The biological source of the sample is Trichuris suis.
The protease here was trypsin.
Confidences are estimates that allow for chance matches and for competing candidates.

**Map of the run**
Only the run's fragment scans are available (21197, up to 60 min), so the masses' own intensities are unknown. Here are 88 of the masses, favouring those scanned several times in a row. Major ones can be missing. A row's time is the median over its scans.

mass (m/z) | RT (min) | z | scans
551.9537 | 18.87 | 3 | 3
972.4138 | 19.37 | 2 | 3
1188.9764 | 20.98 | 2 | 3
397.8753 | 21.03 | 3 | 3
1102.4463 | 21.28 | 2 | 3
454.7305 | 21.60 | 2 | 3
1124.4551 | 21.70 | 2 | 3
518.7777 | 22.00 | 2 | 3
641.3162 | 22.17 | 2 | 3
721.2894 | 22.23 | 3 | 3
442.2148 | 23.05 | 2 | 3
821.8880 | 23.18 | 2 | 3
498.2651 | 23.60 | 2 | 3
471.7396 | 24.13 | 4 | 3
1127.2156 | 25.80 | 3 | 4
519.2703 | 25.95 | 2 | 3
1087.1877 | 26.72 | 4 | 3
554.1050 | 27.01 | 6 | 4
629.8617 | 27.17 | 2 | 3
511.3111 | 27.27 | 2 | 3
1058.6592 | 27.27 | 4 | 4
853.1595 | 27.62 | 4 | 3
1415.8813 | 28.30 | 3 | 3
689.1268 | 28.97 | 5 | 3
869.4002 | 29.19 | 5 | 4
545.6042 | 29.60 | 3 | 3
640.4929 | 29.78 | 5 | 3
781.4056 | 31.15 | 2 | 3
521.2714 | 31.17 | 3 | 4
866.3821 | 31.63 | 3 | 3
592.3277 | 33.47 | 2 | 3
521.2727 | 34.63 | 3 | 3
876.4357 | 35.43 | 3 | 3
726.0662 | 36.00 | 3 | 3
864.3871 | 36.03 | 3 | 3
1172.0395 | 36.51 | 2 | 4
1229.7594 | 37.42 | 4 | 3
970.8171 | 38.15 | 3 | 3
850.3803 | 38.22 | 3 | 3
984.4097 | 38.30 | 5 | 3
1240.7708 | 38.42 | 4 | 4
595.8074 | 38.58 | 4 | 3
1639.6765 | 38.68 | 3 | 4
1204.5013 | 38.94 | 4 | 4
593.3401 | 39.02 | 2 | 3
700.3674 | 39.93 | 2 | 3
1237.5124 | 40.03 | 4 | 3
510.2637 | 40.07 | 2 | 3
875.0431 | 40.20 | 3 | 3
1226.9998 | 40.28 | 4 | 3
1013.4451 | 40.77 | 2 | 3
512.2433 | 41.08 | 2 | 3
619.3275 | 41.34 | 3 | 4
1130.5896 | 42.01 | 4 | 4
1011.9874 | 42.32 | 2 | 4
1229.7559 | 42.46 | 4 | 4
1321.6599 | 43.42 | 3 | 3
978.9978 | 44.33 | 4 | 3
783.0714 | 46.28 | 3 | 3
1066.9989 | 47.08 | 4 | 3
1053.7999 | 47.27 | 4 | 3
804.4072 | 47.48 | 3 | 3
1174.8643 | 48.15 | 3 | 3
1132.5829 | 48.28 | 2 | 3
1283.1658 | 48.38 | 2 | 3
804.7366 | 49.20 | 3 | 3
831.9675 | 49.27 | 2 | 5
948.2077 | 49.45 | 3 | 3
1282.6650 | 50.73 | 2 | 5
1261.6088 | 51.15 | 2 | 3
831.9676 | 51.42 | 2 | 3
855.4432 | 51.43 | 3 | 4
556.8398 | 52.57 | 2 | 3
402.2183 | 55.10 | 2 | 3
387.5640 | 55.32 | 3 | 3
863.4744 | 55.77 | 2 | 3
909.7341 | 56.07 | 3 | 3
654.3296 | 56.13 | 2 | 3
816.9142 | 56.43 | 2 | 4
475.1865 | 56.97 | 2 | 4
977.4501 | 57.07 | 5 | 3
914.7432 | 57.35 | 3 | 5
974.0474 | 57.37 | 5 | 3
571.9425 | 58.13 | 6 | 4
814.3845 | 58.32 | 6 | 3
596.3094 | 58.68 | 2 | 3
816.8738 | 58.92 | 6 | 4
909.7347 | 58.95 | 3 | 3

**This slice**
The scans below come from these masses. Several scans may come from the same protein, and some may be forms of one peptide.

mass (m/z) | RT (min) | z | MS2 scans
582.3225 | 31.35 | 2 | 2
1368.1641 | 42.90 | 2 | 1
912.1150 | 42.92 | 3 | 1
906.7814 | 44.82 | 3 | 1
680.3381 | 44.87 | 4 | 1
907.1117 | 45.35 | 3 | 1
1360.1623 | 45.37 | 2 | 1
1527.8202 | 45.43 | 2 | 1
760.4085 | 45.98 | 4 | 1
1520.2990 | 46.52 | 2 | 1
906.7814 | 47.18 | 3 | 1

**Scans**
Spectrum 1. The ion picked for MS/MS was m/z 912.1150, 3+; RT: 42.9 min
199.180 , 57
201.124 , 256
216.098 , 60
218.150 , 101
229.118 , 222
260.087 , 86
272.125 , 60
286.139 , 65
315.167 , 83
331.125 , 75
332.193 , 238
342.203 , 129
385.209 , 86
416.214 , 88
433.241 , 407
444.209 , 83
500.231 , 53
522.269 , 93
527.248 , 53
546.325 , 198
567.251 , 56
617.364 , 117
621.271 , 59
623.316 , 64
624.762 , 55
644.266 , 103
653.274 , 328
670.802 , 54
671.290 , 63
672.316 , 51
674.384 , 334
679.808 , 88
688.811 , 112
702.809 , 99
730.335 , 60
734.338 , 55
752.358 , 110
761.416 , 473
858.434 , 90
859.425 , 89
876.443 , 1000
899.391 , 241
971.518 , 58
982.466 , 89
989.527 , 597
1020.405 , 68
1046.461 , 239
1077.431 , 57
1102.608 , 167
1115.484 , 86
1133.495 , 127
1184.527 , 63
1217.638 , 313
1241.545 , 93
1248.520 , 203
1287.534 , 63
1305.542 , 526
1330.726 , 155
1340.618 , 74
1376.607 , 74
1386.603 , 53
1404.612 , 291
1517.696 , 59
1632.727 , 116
Suggested sequence: DLGVHTEM[Oxidation]FSDGVLDLIDSGALTNAK
Estimated probability: 0.99
Alternatives: n/a
Assignments:
199.180 , 57 (?)
201.124 , 256 (a2)
216.098 , 60 (int TN)
218.150 , 101 (y2)
229.118 , 222 (b2)
260.087 , 86 (int SDG)
272.125 , 60 (int DGV)
286.139 , 65 (b3)
315.167 , 83 (y3-NH3)
331.125 , 75 (int DSGA)
332.193 , 238 (y3)
342.203 , 129 (int LDL)
385.209 , 86 (b4)
416.214 , 88 (y4-NH3)
433.241 , 407 (y4)
444.209 , 83 (?)
500.231 , 53 (?)
522.269 , 93 (b5)
527.248 , 53 (?)
546.325 , 198 (y5)
567.251 , 56 (b10++)
617.364 , 117 (y6)
621.271 , 59 (?)
623.316 , 64 (b6)
624.762 , 55 (b11++)
644.266 , 103 (b12-H2O++)
653.274 , 328 (b12++)
670.802 , 54 (?)
671.290 , 63 (?)
672.316 , 51 (?)
674.384 , 334 (y7)
679.808 , 88 (?)
688.811 , 112 (?)
702.809 , 99 (b13++)
730.335 , 60 (?)
734.338 , 55 (?)
752.358 , 110 (b7)
761.416 , 473 (y8)
858.434 , 90 (y9-H2O)
859.425 , 89 (?)
876.443 , 1000 (y9)
899.391 , 241 (b8)
971.518 , 58 (y10-H2O)
982.466 , 89 (b9-CH4SO)
989.527 , 597 (y10)
1020.405 , 68 (?)
1046.461 , 239 (b9)
1077.431 , 57 (?)
1102.608 , 167 (y11)
1115.484 , 86 (b10-H2O)
1133.495 , 127 (b10)
1184.527 , 63 (b11-CH4SO)
1217.638 , 313 (y12)
1241.545 , 93 (b12-CH4SO)
1248.520 , 203 (b11)
1287.534 , 63 (b12-H2O)
1305.542 , 526 (b12)
1330.726 , 155 (y13)
1340.618 , 74 (b13-CH4SO)
1376.607 , 74 (?)
1386.603 , 53 (b13-H2O)
1404.612 , 291 (b13)
1517.696 , 59 (b14)
1632.727 , 116 (b15)

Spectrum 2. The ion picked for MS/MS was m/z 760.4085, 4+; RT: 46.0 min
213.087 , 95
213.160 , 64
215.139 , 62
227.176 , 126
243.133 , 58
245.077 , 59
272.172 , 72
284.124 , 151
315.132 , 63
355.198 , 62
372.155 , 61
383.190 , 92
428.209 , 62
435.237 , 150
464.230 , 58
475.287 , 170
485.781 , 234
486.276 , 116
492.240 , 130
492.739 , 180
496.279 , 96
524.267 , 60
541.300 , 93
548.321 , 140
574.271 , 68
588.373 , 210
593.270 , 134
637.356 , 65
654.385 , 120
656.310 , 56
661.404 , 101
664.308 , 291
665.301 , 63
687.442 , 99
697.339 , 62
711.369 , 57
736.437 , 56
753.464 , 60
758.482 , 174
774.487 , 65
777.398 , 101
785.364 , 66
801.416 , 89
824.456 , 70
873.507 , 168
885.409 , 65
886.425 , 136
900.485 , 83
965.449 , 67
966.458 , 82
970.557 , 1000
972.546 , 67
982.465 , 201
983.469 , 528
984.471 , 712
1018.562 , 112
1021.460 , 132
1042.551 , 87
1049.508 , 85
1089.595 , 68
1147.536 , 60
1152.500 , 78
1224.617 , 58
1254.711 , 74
Suggested sequence: LIAENLVEDGSTLQMGIGNIPDAVLSQLK
Estimated probability: 0.90
Alternatives: n/a
Assignments:
213.087 , 95 (?)
213.160 , 64 (?)
215.139 , 62 (?)
227.176 , 126 (b2)
243.133 , 58 (?)
245.077 , 59 (?)
272.172 , 72 (?)
284.124 , 151 (int PDA)
315.132 , 63 (int AEN)
355.198 , 62 (?)
372.155 , 61 (?)
383.190 , 92 (?)
428.209 , 62 (?)
435.237 , 150 (?)
464.230 , 58 (?)
475.287 , 170 (y4)
485.781 , 234 (y9++)
486.276 , 116 (?)
492.240 , 130 (?)
492.739 , 180 (?)
496.279 , 96 (int PDAVL)
524.267 , 60 (?)
541.300 , 93 (b5)
548.321 , 140 (?)
574.271 , 68 (?)
588.373 , 210 (y5)
593.270 , 134 (?)
637.356 , 65 (b6-NH3)
654.385 , 120 (b6)
656.310 , 56 (?)
661.404 , 101 (?)
664.308 , 291 (?)
665.301 , 63 (?)
687.442 , 99 (y6)
697.339 , 62 (?)
711.369 , 57 (?)
736.437 , 56 (?)
753.464 , 60 (?)
758.482 , 174 (y7)
774.487 , 65 (?)
777.398 , 101 (?)
785.364 , 66 (?)
801.416 , 89 (?)
824.456 , 70 (?)
873.507 , 168 (y8)
885.409 , 65 (?)
886.425 , 136 (?)
900.485 , 83 (?)
965.449 , 67 (?)
966.458 , 82 (?)
970.557 , 1000 (y9)
972.546 , 67 (?)
982.465 , 201 (?)
983.469 , 528 (?)
984.471 , 712 (?)
1018.562 , 112 (?)
1021.460 , 132 (?)
1042.551 , 87 (?)
1049.508 , 85 (?)
1089.595 , 68 (?)
1147.536 , 60 (?)
1152.500 , 78 (?)
1224.617 , 58 (b12-H2O)
1254.711 , 74 (y12)
Probably co-isolated: APVYTPTAVAAFANELLIYPR, charge 3, m/z 759.75; its peaks: 272.172 is y2, 435.237 is y3, 548.321 is y4, 661.404 is y5, 774.487 is y6, 801.416 is b8, 900.485 is b9

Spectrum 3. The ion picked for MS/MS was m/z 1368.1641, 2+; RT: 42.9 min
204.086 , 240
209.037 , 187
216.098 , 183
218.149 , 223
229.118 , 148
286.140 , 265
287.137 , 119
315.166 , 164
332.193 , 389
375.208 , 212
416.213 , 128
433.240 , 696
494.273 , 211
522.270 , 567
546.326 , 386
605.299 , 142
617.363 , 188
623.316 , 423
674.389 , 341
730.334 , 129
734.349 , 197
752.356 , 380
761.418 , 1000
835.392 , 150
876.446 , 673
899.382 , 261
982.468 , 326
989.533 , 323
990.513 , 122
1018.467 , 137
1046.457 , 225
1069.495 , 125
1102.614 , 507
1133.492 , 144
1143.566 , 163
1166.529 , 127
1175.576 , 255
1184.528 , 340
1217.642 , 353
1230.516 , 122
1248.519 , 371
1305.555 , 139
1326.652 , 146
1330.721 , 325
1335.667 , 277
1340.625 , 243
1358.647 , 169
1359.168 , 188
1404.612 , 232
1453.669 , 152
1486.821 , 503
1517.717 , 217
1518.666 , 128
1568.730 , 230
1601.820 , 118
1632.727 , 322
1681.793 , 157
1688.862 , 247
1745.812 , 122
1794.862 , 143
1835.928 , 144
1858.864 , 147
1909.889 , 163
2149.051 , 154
Suggested sequence: DLGVHTEM[Oxidation]FSDGVLDLIDSGALTNAK as its M+1 isotope
Estimated probability: 0.99
Alternatives: n/a
Assignments:
204.086 , 240 (?)
209.037 , 187 (?)
216.098 , 183 (int TN)
218.149 , 223 (y2)
229.118 , 148 (b2)
286.140 , 265 (b3)
287.137 , 119 (int TNA)
315.166 , 164 (y3-NH3)
332.193 , 389 (y3)
375.208 , 212 (?)
416.213 , 128 (y4-NH3)
433.240 , 696 (y4)
494.273 , 211 (a5)
522.270 , 567 (b5)
546.326 , 386 (y5)
605.299 , 142 (b6-H2O)
617.363 , 188 (y6)
623.316 , 423 (b6)
674.389 , 341 (y7)
730.334 , 129 (?)
734.349 , 197 (b7-H2O)
752.356 , 380 (b7)
761.418 , 1000 (y8)
835.392 , 150 (b8-CH4SO)
876.446 , 673 (y9)
899.382 , 261 (b8)
982.468 , 326 (b9-CH4SO)
989.533 , 323 (y10)
990.513 , 122 (?)
1018.467 , 137 (a9)
1046.457 , 225 (b9)
1069.495 , 125 (b10-CH4SO)
1102.614 , 507 (y11)
1133.492 , 144 (b10)
1143.566 , 163 (y22-CH4SO++)
1166.529 , 127 (?)
1175.576 , 255 (y22++)
1184.528 , 340 (b11-CH4SO)
1217.642 , 353 (y12)
1230.516 , 122 (b11-H2O)
1248.519 , 371 (b11)
1305.555 , 139 (b12)
1326.652 , 146 (?)
1330.721 , 325 (y13)
1335.667 , 277 (parent-CH4SO++)
1340.625 , 243 (?)
1358.647 , 169 (parent-H2O++)
1359.168 , 188 (parent-NH3++)
1404.612 , 232 (b13)
1453.669 , 152 (?)
1486.821 , 503 (y15)
1517.717 , 217 (b14)
1518.666 , 128 (?)
1568.730 , 230 (b15-CH4SO)
1601.820 , 118 (y16)
1632.727 , 322 (b15)
1681.793 , 157 (?)
1688.862 , 247 (y17)
1745.812 , 122 (b16)
1794.862 , 143 (?)
1835.928 , 144 (y18)
1858.864 , 147 (b17)
1909.889 , 163 (?)
2149.051 , 154 (?)

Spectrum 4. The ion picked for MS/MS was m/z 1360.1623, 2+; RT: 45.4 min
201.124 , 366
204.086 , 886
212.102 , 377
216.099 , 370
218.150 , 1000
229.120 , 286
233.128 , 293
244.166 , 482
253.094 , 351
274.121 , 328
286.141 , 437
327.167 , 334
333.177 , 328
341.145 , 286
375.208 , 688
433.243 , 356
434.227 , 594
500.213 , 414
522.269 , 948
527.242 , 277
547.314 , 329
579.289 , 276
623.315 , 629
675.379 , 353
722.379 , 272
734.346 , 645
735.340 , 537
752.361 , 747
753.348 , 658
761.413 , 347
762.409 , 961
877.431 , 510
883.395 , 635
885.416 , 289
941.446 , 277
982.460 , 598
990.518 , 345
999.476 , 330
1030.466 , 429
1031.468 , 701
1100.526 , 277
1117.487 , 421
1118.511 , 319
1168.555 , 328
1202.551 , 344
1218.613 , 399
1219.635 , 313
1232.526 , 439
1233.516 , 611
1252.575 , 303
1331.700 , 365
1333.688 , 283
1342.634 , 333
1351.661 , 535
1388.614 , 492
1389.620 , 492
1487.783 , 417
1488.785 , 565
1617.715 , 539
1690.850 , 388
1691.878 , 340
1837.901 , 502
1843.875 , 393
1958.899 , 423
Relative to scan 1, the neutral mass is about 15.01 Da lighter. Shared peaks include scan 1's b2, b3, b5, b6, b7 and y2.
Suggested sequence: DLGVHTEMFSDGVLDLIDSGALTN[Deamidated]AK
Estimated probability: 0.99
Alternatives: n/a
Assignments:
201.124 , 366 (a2)
204.086 , 886 (?)
212.102 , 377 (?)
216.099 , 370 (int SGA)
218.150 , 1000 (y2)
229.120 , 286 (b2)
233.128 , 293 (?)
244.166 , 482 (?)
253.094 , 351 (?)
274.121 , 328 (?)
286.141 , 437 (b3)
327.167 , 334 (?)
333.177 , 328 (y3)
341.145 , 286 (?)
375.208 , 688 (?)
433.243 , 356 (?)
434.227 , 594 (y4)
500.213 , 414 (?)
522.269 , 948 (b5)
527.242 , 277 (?)
547.314 , 329 (y5)
579.289 , 276 (?)
623.315 , 629 (b6)
675.379 , 353 (y7)
722.379 , 272 (?)
734.346 , 645 (b7-H2O)
735.340 , 537 (?)
752.361 , 747 (b7)
753.348 , 658 (?)
761.413 , 347 (?)
762.409 , 961 (y8)
877.431 , 510 (y9)
883.395 , 635 (b8)
885.416 , 289 (?)
941.446 , 277 (?)
982.460 , 598 (?)
990.518 , 345 (y10)
999.476 , 330 (?)
1030.466 , 429 (b9)
1031.468 , 701 (?)
1100.526 , 277 (?)
1117.487 , 421 (b10)
1118.511 , 319 (?)
1168.555 , 328 (?)
1202.551 , 344 (?)
1218.613 , 399 (y12)
1219.635 , 313 (?)
1232.526 , 439 (b11)
1233.516 , 611 (?)
1252.575 , 303 (?)
1331.700 , 365 (y13)
1333.688 , 283 (?)
1342.634 , 333 (?)
1351.661 , 535 (parent-NH3++)
1388.614 , 492 (b13)
1389.620 , 492 (b13 M+1)
1487.783 , 417 (y15)
1488.785 , 565 (y15 M+1)
1617.715 , 539 (?)
1690.850 , 388 (?)
1691.878 , 340 (?)
1837.901 , 502 (?)
1843.875 , 393 (?)
1958.899 , 423 (?)

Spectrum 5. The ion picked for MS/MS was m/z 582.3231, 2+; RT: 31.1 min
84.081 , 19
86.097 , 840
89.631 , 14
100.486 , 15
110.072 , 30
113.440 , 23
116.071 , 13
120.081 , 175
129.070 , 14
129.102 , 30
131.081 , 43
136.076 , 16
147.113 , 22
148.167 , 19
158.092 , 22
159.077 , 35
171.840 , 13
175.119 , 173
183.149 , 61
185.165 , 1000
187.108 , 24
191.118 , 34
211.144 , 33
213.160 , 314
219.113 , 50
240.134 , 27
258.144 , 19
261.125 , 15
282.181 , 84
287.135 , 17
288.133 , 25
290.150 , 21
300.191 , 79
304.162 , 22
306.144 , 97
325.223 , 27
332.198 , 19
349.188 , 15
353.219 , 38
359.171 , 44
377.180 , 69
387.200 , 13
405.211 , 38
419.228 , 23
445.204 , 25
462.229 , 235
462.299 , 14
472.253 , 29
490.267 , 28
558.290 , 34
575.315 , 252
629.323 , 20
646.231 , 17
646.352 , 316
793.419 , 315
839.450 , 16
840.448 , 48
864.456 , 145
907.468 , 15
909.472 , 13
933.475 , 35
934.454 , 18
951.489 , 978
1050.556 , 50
Suggested sequence: LVSAFALGTER
Estimated probability: 0.99
Alternatives: n/a
Assignments:
84.081 , 19 (?)
86.097 , 840 (immonium L/I)
89.631 , 14 (?)
100.486 , 15 (?)
110.072 , 30 (?)
113.440 , 23 (?)
116.071 , 13 (?)
120.081 , 175 (immonium F)
129.070 , 14 (?)
129.102 , 30 (?)
131.081 , 43 (int SA-CO)
136.076 , 16 (?)
147.113 , 22 (?)
148.167 , 19 (?)
158.092 , 22 (y1-NH3)
159.077 , 35 (int SA)
171.840 , 13 (?)
175.119 , 173 (y1)
183.149 , 61 (?)
185.165 , 1000 (a2)
187.108 , 24 (int VS)
191.118 , 34 (int AF-CO)
211.144 , 33 (?)
213.160 , 314 (b2)
219.113 , 50 (int AF)
240.134 , 27 (int VSA-H2O)
258.144 , 19 (int VSA)
261.125 , 15 (?)
282.181 , 84 (b3-H2O)
287.135 , 17 (y2-NH3)
288.133 , 25 (int SAF-H2O)
290.150 , 21 (int AFA)
300.191 , 79 (b3)
304.162 , 22 (y2)
306.144 , 97 (int SAF)
325.223 , 27 (?)
332.198 , 19 (int FAL)
349.188 , 15 (?)
353.219 , 38 (b4-H2O)
359.171 , 44 (?)
377.180 , 69 (int SAFA)
387.200 , 13 (y3-H2O)
405.211 , 38 (y3)
419.228 , 23 (?)
445.204 , 25 (y4-NH3)
462.229 , 235 (y4)
462.299 , 14 (?)
472.253 , 29 (?)
490.267 , 28 (?)
558.290 , 34 (y5-NH3)
575.315 , 252 (y5)
629.323 , 20 (y6-NH3)
646.231 , 17 (?)
646.352 , 316 (y6)
793.419 , 315 (y7)
839.450 , 16 (?)
840.448 , 48 (?)
864.456 , 145 (y8)
907.468 , 15 (?)
909.472 , 13 (?)
933.475 , 35 (y9-H2O)
934.454 , 18 (y9-NH3)
951.489 , 978 (y9)
1050.556 , 50 (y10)

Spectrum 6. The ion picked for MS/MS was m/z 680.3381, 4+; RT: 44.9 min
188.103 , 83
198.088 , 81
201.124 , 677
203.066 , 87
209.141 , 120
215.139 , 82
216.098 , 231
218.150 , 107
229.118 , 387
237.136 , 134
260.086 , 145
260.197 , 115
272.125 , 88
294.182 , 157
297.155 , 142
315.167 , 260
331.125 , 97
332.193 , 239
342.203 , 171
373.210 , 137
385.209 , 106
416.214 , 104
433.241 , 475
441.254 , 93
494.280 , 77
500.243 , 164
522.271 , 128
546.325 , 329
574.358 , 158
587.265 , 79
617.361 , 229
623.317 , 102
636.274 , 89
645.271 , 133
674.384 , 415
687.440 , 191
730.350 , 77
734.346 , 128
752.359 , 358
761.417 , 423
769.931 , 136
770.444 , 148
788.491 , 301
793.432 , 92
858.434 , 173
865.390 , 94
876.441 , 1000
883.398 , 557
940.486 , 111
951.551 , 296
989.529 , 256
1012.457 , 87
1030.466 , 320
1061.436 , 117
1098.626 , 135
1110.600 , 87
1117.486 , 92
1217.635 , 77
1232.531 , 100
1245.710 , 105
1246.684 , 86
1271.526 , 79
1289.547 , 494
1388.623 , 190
Relative to scan 4, the neutral mass is about 0.99 Da lighter. Shared peaks include scan 4's b5, b6, b7, b8, b9, b11, b13 and y2. Moved by the same mass: that scan's y3 to 332.193, y4 to 433.241, y5 to 546.325, y7 to 674.384, y8 to 761.417.
Suggested sequence: DLGVHTEMFSDGVLDLIDSGALTNAK
Estimated probability: 0.99
Alternatives: n/a
Assignments:
188.103 , 83 (int TN-CO)
198.088 , 81 (int TN-H2O)
201.124 , 677 (a2)
203.066 , 87 (int SD)
209.141 , 120 (int VH-CO)
215.139 , 82 (int LT)
216.098 , 231 (int TN)
218.150 , 107 (y2)
229.118 , 387 (b2)
237.136 , 134 (int VH)
260.086 , 145 (int SDG)
260.197 , 115 (?)
272.125 , 88 (int DGV)
294.182 , 157 (?)
297.155 , 142 (?)
315.167 , 260 (y3-NH3)
331.125 , 97 (int DSGA)
332.193 , 239 (y3)
342.203 , 171 (int LDL)
373.210 , 137 (?)
385.209 , 106 (b4)
416.214 , 104 (y4-NH3)
433.241 , 475 (y4)
441.254 , 93 (?)
494.280 , 77 (?)
500.243 , 164 (?)
522.271 , 128 (b5)
546.325 , 329 (y5)
574.358 , 158 (?)
587.265 , 79 (?)
617.361 , 229 (y6)
623.317 , 102 (b6)
636.274 , 89 (b12-H2O++)
645.271 , 133 (b12++)
674.384 , 415 (y7)
687.440 , 191 (?)
730.350 , 77 (?)
734.346 , 128 (b7-H2O)
752.359 , 358 (b7)
761.417 , 423 (y8)
769.931 , 136 (?)
770.444 , 148 (?)
788.491 , 301 (?)
793.432 , 92 (?)
858.434 , 173 (y9-H2O)
865.390 , 94 (b8-H2O)
876.441 , 1000 (y9)
883.398 , 557 (b8)
940.486 , 111 (?)
951.551 , 296 (?)
989.529 , 256 (y10)
1012.457 , 87 (b9-H2O)
1030.466 , 320 (b9)
1061.436 , 117 (?)
1098.626 , 135 (?)
1110.600 , 87 (?)
1117.486 , 92 (?)
1217.635 , 77 (y12)
1232.531 , 100 (b11)
1245.710 , 105 (?)
1246.684 , 86 (?)
1271.526 , 79 (b12-H2O)
1289.547 , 494 (b12)
1388.623 , 190 (b13)

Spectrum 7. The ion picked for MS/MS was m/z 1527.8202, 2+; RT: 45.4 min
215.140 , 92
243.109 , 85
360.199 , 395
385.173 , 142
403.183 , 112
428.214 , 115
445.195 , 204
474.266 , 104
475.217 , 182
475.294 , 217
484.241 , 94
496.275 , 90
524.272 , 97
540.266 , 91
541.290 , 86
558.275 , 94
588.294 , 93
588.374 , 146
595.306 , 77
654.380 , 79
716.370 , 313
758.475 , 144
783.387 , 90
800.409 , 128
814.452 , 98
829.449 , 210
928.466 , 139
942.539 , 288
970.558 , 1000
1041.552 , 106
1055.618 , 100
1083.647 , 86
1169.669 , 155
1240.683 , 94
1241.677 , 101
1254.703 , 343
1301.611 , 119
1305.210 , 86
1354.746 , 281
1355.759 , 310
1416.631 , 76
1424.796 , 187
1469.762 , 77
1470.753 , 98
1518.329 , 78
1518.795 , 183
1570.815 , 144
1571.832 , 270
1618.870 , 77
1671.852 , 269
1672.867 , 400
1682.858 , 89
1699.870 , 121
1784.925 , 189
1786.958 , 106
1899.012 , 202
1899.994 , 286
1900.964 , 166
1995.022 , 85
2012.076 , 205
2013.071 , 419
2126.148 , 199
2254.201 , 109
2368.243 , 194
Relative to scan 2, the neutral mass is about 16.02 Da heavier. The peaks in common include that scan's b5, b6, y4, y5, y7, y9 and y12.
Suggested sequence: LIAENLVEDGSTLQM[Oxidation]GIGNIPDAVLSQLK
Estimated probability: 0.90
Alternatives: n/a
Assignments:
215.140 , 92 (?)
243.109 , 85 (?)
360.199 , 395 (?)
385.173 , 142 (?)
403.183 , 112 (?)
428.214 , 115 (int IAEN)
445.195 , 204 (?)
474.266 , 104 (?)
475.217 , 182 (?)
475.294 , 217 (y4)
484.241 , 94 (?)
496.275 , 90 (int PDAVL)
524.272 , 97 (b5-NH3)
540.266 , 91 (?)
541.290 , 86 (b5)
558.275 , 94 (?)
588.294 , 93 (?)
588.374 , 146 (y5)
595.306 , 77 (?)
654.380 , 79 (b6)
716.370 , 313 (?)
758.475 , 144 (y7)
783.387 , 90 (?)
800.409 , 128 (?)
814.452 , 98 (?)
829.449 , 210 (?)
928.466 , 139 (?)
942.539 , 288 (?)
970.558 , 1000 (y9)
1041.552 , 106 (?)
1055.618 , 100 (?)
1083.647 , 86 (y10)
1169.669 , 155 (?)
1240.683 , 94 (?)
1241.677 , 101 (?)
1254.703 , 343 (y12)
1301.611 , 119 (?)
1305.210 , 86 (?)
1354.746 , 281 (?)
1355.759 , 310 (?)
1416.631 , 76 (?)
1424.796 , 187 (y14)
1469.762 , 77 (?)
1470.753 , 98 (?)
1518.329 , 78 (?)
1518.795 , 183 (parent-H2O++)
1570.815 , 144 (?)
1571.832 , 270 (y15)
1618.870 , 77 (?)
1671.852 , 269 (?)
1672.867 , 400 (?)
1682.858 , 89 (y16-NH3)
1699.870 , 121 (?)
1784.925 , 189 (?)
1786.958 , 106 (?)
1899.012 , 202 (?)
1899.994 , 286 (?)
1900.964 , 166 (?)
1995.022 , 85 (?)
2012.076 , 205 (?)
2013.071 , 419 (?)
2126.148 , 199 (?)
2254.201 , 109 (?)
2368.243 , 194 (?)

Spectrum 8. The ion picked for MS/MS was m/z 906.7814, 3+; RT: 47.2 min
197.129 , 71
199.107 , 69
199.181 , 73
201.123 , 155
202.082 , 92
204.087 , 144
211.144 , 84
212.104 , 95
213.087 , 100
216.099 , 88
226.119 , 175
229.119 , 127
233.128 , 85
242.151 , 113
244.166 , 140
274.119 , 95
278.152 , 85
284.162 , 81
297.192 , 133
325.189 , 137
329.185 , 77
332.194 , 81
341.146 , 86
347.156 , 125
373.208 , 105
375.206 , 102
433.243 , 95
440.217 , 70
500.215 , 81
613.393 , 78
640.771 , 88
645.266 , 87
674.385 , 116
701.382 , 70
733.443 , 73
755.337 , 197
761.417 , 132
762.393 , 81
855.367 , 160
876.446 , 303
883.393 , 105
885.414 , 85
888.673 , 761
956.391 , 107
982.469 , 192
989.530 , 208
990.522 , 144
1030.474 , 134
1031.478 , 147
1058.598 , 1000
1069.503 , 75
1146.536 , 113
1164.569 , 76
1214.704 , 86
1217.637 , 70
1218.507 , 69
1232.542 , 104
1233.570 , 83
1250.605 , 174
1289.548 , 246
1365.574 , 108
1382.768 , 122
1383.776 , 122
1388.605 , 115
Same neutral mass as scan 6, in a different charge state, but 2 min later. The peaks in common include that scan's b13, y3, y4, y7, y8, y9, y10 and y12.
Suggested sequence: DLGVHTEMFSDGVLDLIDSGALTNAK
Estimated probability: 0.99
Alternatives: n/a
Assignments:
197.129 , 71 (?)
199.107 , 69 (?)
199.181 , 73 (?)
201.123 , 155 (a2)
202.082 , 92 (?)
204.087 , 144 (?)
211.144 , 84 (?)
212.104 , 95 (?)
213.087 , 100 (?)
216.099 , 88 (int SGA)
226.119 , 175 (?)
229.119 , 127 (b2)
233.128 , 85 (?)
242.151 , 113 (int GAL)
244.166 , 140 (?)
274.119 , 95 (?)
278.152 , 85 (?)
284.162 , 81 (?)
297.192 , 133 (?)
325.189 , 137 (?)
329.185 , 77 (y7-NH3++)
332.194 , 81 (y3)
341.146 , 86 (?)
347.156 , 125 (?)
373.208 , 105 (?)
375.206 , 102 (?)
433.243 , 95 (y4)
440.217 , 70 (?)
500.215 , 81 (?)
613.393 , 78 (?)
640.771 , 88 (?)
645.266 , 87 (?)
674.385 , 116 (y7)
701.382 , 70 (?)
733.443 , 73 (?)
755.337 , 197 (?)
761.417 , 132 (y8)
762.393 , 81 (?)
855.367 , 160 (?)
876.446 , 303 (y9)
883.393 , 105 (b8)
885.414 , 85 (?)
888.673 , 761 (?)
956.391 , 107 (?)
982.469 , 192 (?)
989.530 , 208 (y10)
990.522 , 144 (?)
1030.474 , 134 (b9)
1031.478 , 147 (b9 M+1)
1058.598 , 1000 (?)
1069.503 , 75 (?)
1146.536 , 113 (?)
1164.569 , 76 (?)
1214.704 , 86 (?)
1217.637 , 70 (y12)
1218.507 , 69 (?)
1232.542 , 104 (b11)
1233.570 , 83 (?)
1250.605 , 174 (?)
1289.548 , 246 (b12)
1365.574 , 108 (?)
1382.768 , 122 (?)
1383.776 , 122 (?)
1388.605 , 115 (b13)

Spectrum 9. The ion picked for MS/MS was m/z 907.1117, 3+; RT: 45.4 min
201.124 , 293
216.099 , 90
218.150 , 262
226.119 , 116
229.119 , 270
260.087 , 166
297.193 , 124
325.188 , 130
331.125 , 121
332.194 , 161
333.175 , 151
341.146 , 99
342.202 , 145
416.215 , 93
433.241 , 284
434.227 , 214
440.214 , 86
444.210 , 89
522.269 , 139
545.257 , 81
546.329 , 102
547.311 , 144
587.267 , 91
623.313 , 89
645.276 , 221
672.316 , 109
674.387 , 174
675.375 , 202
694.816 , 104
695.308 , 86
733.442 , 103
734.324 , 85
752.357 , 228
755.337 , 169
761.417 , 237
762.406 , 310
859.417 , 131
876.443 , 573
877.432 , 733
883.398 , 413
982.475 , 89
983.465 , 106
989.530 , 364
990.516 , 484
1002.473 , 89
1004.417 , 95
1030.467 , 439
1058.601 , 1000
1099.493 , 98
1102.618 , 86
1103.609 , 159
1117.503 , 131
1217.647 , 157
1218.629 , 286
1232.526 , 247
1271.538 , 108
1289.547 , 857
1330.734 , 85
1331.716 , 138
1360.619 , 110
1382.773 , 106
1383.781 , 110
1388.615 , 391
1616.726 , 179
Suggested sequence: DLGVHTEMFSDGVLDLIDSGALTNAK as its M+1 isotope
Estimated probability: 0.40
Alternatives: DLGVHTEMFSDGVLDLIDSGALTN[Deamidated]AK, probability 0.40
Either deamidation, or the instrument picked a heavier isotope.
Assignments, assuming the first:
201.124 , 293 (a2)
216.099 , 90 (int TN)
218.150 , 262 (y2)
226.119 , 116 (?)
229.119 , 270 (b2)
260.087 , 166 (int SDG)
297.193 , 124 (?)
325.188 , 130 (?)
331.125 , 121 (int DSGA)
332.194 , 161 (y3)
333.175 , 151 (?)
341.146 , 99 (?)
342.202 , 145 (int LDL)
416.215 , 93 (y4-NH3)
433.241 , 284 (y4)
434.227 , 214 (?)
440.214 , 86 (?)
444.210 , 89 (?)
522.269 , 139 (b5)
545.257 , 81 (?)
546.329 , 102 (y5)
547.311 , 144 (?)
587.267 , 91 (?)
623.313 , 89 (b6)
645.276 , 221 (b12++)
672.316 , 109 (?)
674.387 , 174 (y7)
675.375 , 202 (?)
694.816 , 104 (b13++)
695.308 , 86 (?)
733.442 , 103 (?)
734.324 , 85 (?)
752.357 , 228 (b7)
755.337 , 169 (?)
761.417 , 237 (y8)
762.406 , 310 (?)
859.417 , 131 (y9-NH3)
876.443 , 573 (y9)
877.432 , 733 (?)
883.398 , 413 (b8)
982.475 , 89 (?)
983.465 , 106 (?)
989.530 , 364 (y10)
990.516 , 484 (?)
1002.473 , 89 (a9)
1004.417 , 95 (?)
1030.467 , 439 (b9)
1058.601 , 1000 (?)
1099.493 , 98 (b10-H2O)
1102.618 , 86 (y11)
1103.609 , 159 (?)
1117.503 , 131 (b10)
1217.647 , 157 (y12)
1218.629 , 286 (?)
1232.526 , 247 (b11)
1271.538 , 108 (b12-H2O)
1289.547 , 857 (b12)
1330.734 , 85 (y13)
1331.716 , 138 (?)
1360.619 , 110 (a13)
1382.773 , 106 (?)
1383.781 , 110 (?)
1388.615 , 391 (b13)
1616.726 , 179 (b15)

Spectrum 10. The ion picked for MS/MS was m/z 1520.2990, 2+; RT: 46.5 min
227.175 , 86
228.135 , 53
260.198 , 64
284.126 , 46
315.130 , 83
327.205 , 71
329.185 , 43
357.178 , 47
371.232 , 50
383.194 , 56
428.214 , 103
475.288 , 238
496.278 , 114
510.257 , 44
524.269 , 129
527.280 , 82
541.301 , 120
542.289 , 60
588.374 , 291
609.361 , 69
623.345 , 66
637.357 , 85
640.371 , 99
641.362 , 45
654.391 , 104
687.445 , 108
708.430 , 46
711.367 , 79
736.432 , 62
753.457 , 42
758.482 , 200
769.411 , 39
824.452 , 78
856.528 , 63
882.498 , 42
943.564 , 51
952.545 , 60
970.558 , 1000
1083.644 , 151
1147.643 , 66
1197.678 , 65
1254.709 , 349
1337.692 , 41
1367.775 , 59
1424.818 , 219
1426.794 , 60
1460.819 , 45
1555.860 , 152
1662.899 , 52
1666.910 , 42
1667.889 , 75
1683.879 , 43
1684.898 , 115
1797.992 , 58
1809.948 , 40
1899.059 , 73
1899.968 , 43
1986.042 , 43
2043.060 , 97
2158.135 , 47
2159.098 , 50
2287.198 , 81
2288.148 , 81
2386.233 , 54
Against scan 2, this peptide measures about 0.98 Da heavier. Recurring here: that scan's b5, b6, y4, y5, y6, y7, y9 and y12.
Suggested sequence: LIAENLVEDGSTLQ[Deamidated]MGIGNIPDAVLSQLK
Estimated probability: 0.99
Alternatives: n/a
Assignments:
227.175 , 86 (b2)
228.135 , 53 (int NL)
260.198 , 64 (y2)
284.126 , 46 (int PDA)
315.130 , 83 (int AEN)
327.205 , 71 (int NLV)
329.185 , 43 (int LSQ)
357.178 , 47 (int ENL)
371.232 , 50 (y3-NH3)
383.194 , 56 (int PDAV)
428.214 , 103 (int IAEN)
475.288 , 238 (y4)
496.278 , 114 (int PDAVL)
510.257 , 44 (?)
524.269 , 129 (b5-NH3)
527.280 , 82 (?)
541.301 , 120 (b5)
542.289 , 60 (?)
588.374 , 291 (y5)
609.361 , 69 (?)
623.345 , 66 (?)
637.357 , 85 (b6-NH3)
640.371 , 99 (?)
641.362 , 45 (?)
654.391 , 104 (b6)
687.445 , 108 (y6)
708.430 , 46 (?)
711.367 , 79 (?)
736.432 , 62 (b7-NH3)
753.457 , 42 (b7)
758.482 , 200 (y7)
769.411 , 39 (?)
824.452 , 78 (?)
856.528 , 63 (?)
882.498 , 42 (b8)
943.564 , 51 (?)
952.545 , 60 (y9-H2O)
970.558 , 1000 (y9)
1083.644 , 151 (y10)
1147.643 , 66 (?)
1197.678 , 65 (y11)
1254.709 , 349 (y12)
1337.692 , 41 (b13-H2O)
1367.775 , 59 (y13)
1424.818 , 219 (y14)
1426.794 , 60 (?)
1460.819 , 45 (?)
1555.860 , 152 (y15)
1662.899 , 52 (?)
1666.910 , 42 (y16-H2O)
1667.889 , 75 (y16-NH3)
1683.879 , 43 (?)
1684.898 , 115 (y16)
1797.992 , 58 (y17)
1809.948 , 40 (?)
1899.059 , 73 (y18)
1899.968 , 43 (?)
1986.042 , 43 (y19)
2043.060 , 97 (y20)
2158.135 , 47 (y21)
2159.098 , 50 (?)
2287.198 , 81 (y22)
2288.148 , 81 (?)
2386.233 , 54 (y23)

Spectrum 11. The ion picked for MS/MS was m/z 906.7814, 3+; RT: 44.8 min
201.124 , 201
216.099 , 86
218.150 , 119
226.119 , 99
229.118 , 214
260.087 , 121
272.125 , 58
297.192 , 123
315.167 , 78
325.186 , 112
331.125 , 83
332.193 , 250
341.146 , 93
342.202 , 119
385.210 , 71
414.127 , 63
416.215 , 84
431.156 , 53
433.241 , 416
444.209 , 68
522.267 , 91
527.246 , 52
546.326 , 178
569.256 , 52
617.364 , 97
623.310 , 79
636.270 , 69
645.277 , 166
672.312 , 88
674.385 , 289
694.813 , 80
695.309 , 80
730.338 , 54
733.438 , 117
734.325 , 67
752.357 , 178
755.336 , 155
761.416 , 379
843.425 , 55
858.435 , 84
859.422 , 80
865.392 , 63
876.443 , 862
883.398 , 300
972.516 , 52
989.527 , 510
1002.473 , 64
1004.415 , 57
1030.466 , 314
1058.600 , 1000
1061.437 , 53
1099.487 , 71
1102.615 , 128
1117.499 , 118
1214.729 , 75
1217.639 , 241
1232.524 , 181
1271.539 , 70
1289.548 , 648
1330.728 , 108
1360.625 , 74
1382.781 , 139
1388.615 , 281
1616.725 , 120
Same precursor as scan 8, but 2 min earlier. Shared peaks include scan 8's b13, y3, y4, y7, y8, y9, y10 and y12.
Suggested sequence: DLGVHTEMFSDGVLDLIDSGALTNAK
Estimated probability: 0.99
Alternatives: n/a
Assignments:
201.124 , 201 (a2)
216.099 , 86 (int TN)
218.150 , 119 (y2)
226.119 , 99 (?)
229.118 , 214 (b2)
260.087 , 121 (int SDG)
272.125 , 58 (int DGV)
297.192 , 123 (?)
315.167 , 78 (y3-NH3)
325.186 , 112 (?)
331.125 , 83 (int DSGA)
332.193 , 250 (y3)
341.146 , 93 (?)
342.202 , 119 (int LDL)
385.210 , 71 (b4)
414.127 , 63 (?)
416.215 , 84 (y4-NH3)
431.156 , 53 (?)
433.241 , 416 (y4)
444.209 , 68 (?)
522.267 , 91 (b5)
527.246 , 52 (?)
546.326 , 178 (y5)
569.256 , 52 (?)
617.364 , 97 (y6)
623.310 , 79 (b6)
636.270 , 69 (b12-H2O++)
645.277 , 166 (b12++)
672.312 , 88 (?)
674.385 , 289 (y7)
694.813 , 80 (b13++)
695.309 , 80 (b13++ M+1)
730.338 , 54 (?)
733.438 , 117 (?)
734.325 , 67 (?)
752.357 , 178 (b7)
755.336 , 155 (?)
761.416 , 379 (y8)
843.425 , 55 (?)
858.435 , 84 (y9-H2O)
859.422 , 80 (y9-NH3)
865.392 , 63 (?)
876.443 , 862 (y9)
883.398 , 300 (b8)
972.516 , 52 (?)
989.527 , 510 (y10)
1002.473 , 64 (a9)
1004.415 , 57 (?)
1030.466 , 314 (b9)
1058.600 , 1000 (?)
1061.437 , 53 (?)
1099.487 , 71 (b10-H2O)
1102.615 , 128 (y11)
1117.499 , 118 (b10)
1214.729 , 75 (?)
1217.639 , 241 (y12)
1232.524 , 181 (b11)
1271.539 , 70 (b12-H2O)
1289.548 , 648 (b12)
1330.728 , 108 (y13)
1360.625 , 74 (a13)
1382.781 , 139 (?)
1388.615 , 281 (b13)
1616.725 , 120 (b15)
Probably co-isolated: WEDPAGVPIDAIIFGGR, charge 2, m/z 906.97; its peaks: 431.156 is b3, 733.438 is y7, 755.336 is b7, 1058.600 is y10, 1382.781 is y14

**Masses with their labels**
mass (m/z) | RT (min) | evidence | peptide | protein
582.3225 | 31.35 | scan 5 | LVSAFALGTER | Uncharacterized protein (A0A085MKZ7)
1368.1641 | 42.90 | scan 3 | DLGVHTEM[Oxidation]FSDGVLDLIDSGALTNAK as its M+1 isotope | Uncharacterized protein (A0A085MKZ7)
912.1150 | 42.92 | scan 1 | DLGVHTEM[Oxidation]FSDGVLDLIDSGALTNAK | Uncharacterized protein (A0A085MKZ7)
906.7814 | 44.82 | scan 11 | DLGVHTEMFSDGVLDLIDSGALTNAK | Uncharacterized protein (A0A085MKZ7)
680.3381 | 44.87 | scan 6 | DLGVHTEMFSDGVLDLIDSGALTNAK | Uncharacterized protein (A0A085MKZ7)
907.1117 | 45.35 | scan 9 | DLGVHTEMFSDGVLDLIDSGALTNAK as its M+1 isotope (only a guess) | Uncharacterized protein (A0A085MKZ7), if the peptide is right
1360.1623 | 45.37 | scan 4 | DLGVHTEMFSDGVLDLIDSGALTN[Deamidated]AK | Uncharacterized protein (A0A085MKZ7)
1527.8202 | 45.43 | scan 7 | LIAENLVEDGSTLQM[Oxidation]GIGNIPDAVLSQLK | Uncharacterized protein (A0A085MKZ7)
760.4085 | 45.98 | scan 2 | LIAENLVEDGSTLQMGIGNIPDAVLSQLK | Uncharacterized protein (A0A085MKZ7)
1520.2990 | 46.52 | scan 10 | LIAENLVEDGSTLQ[Deamidated]MGIGNIPDAVLSQLK | Uncharacterized protein (A0A085MKZ7)
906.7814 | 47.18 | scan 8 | DLGVHTEMFSDGVLDLIDSGALTNAK | Uncharacterized protein (A0A085MKZ7)

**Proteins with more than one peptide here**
- Scans 1, 2, 3, 4, 5, 6, 7, 8, 10 and 11: 3 peptides of Uncharacterized protein (M513_01126, A0A085MKZ7). These scans cover residues 232-260, 264-289 and 297-307 of its 469 residues. Scan 9 may belong here too.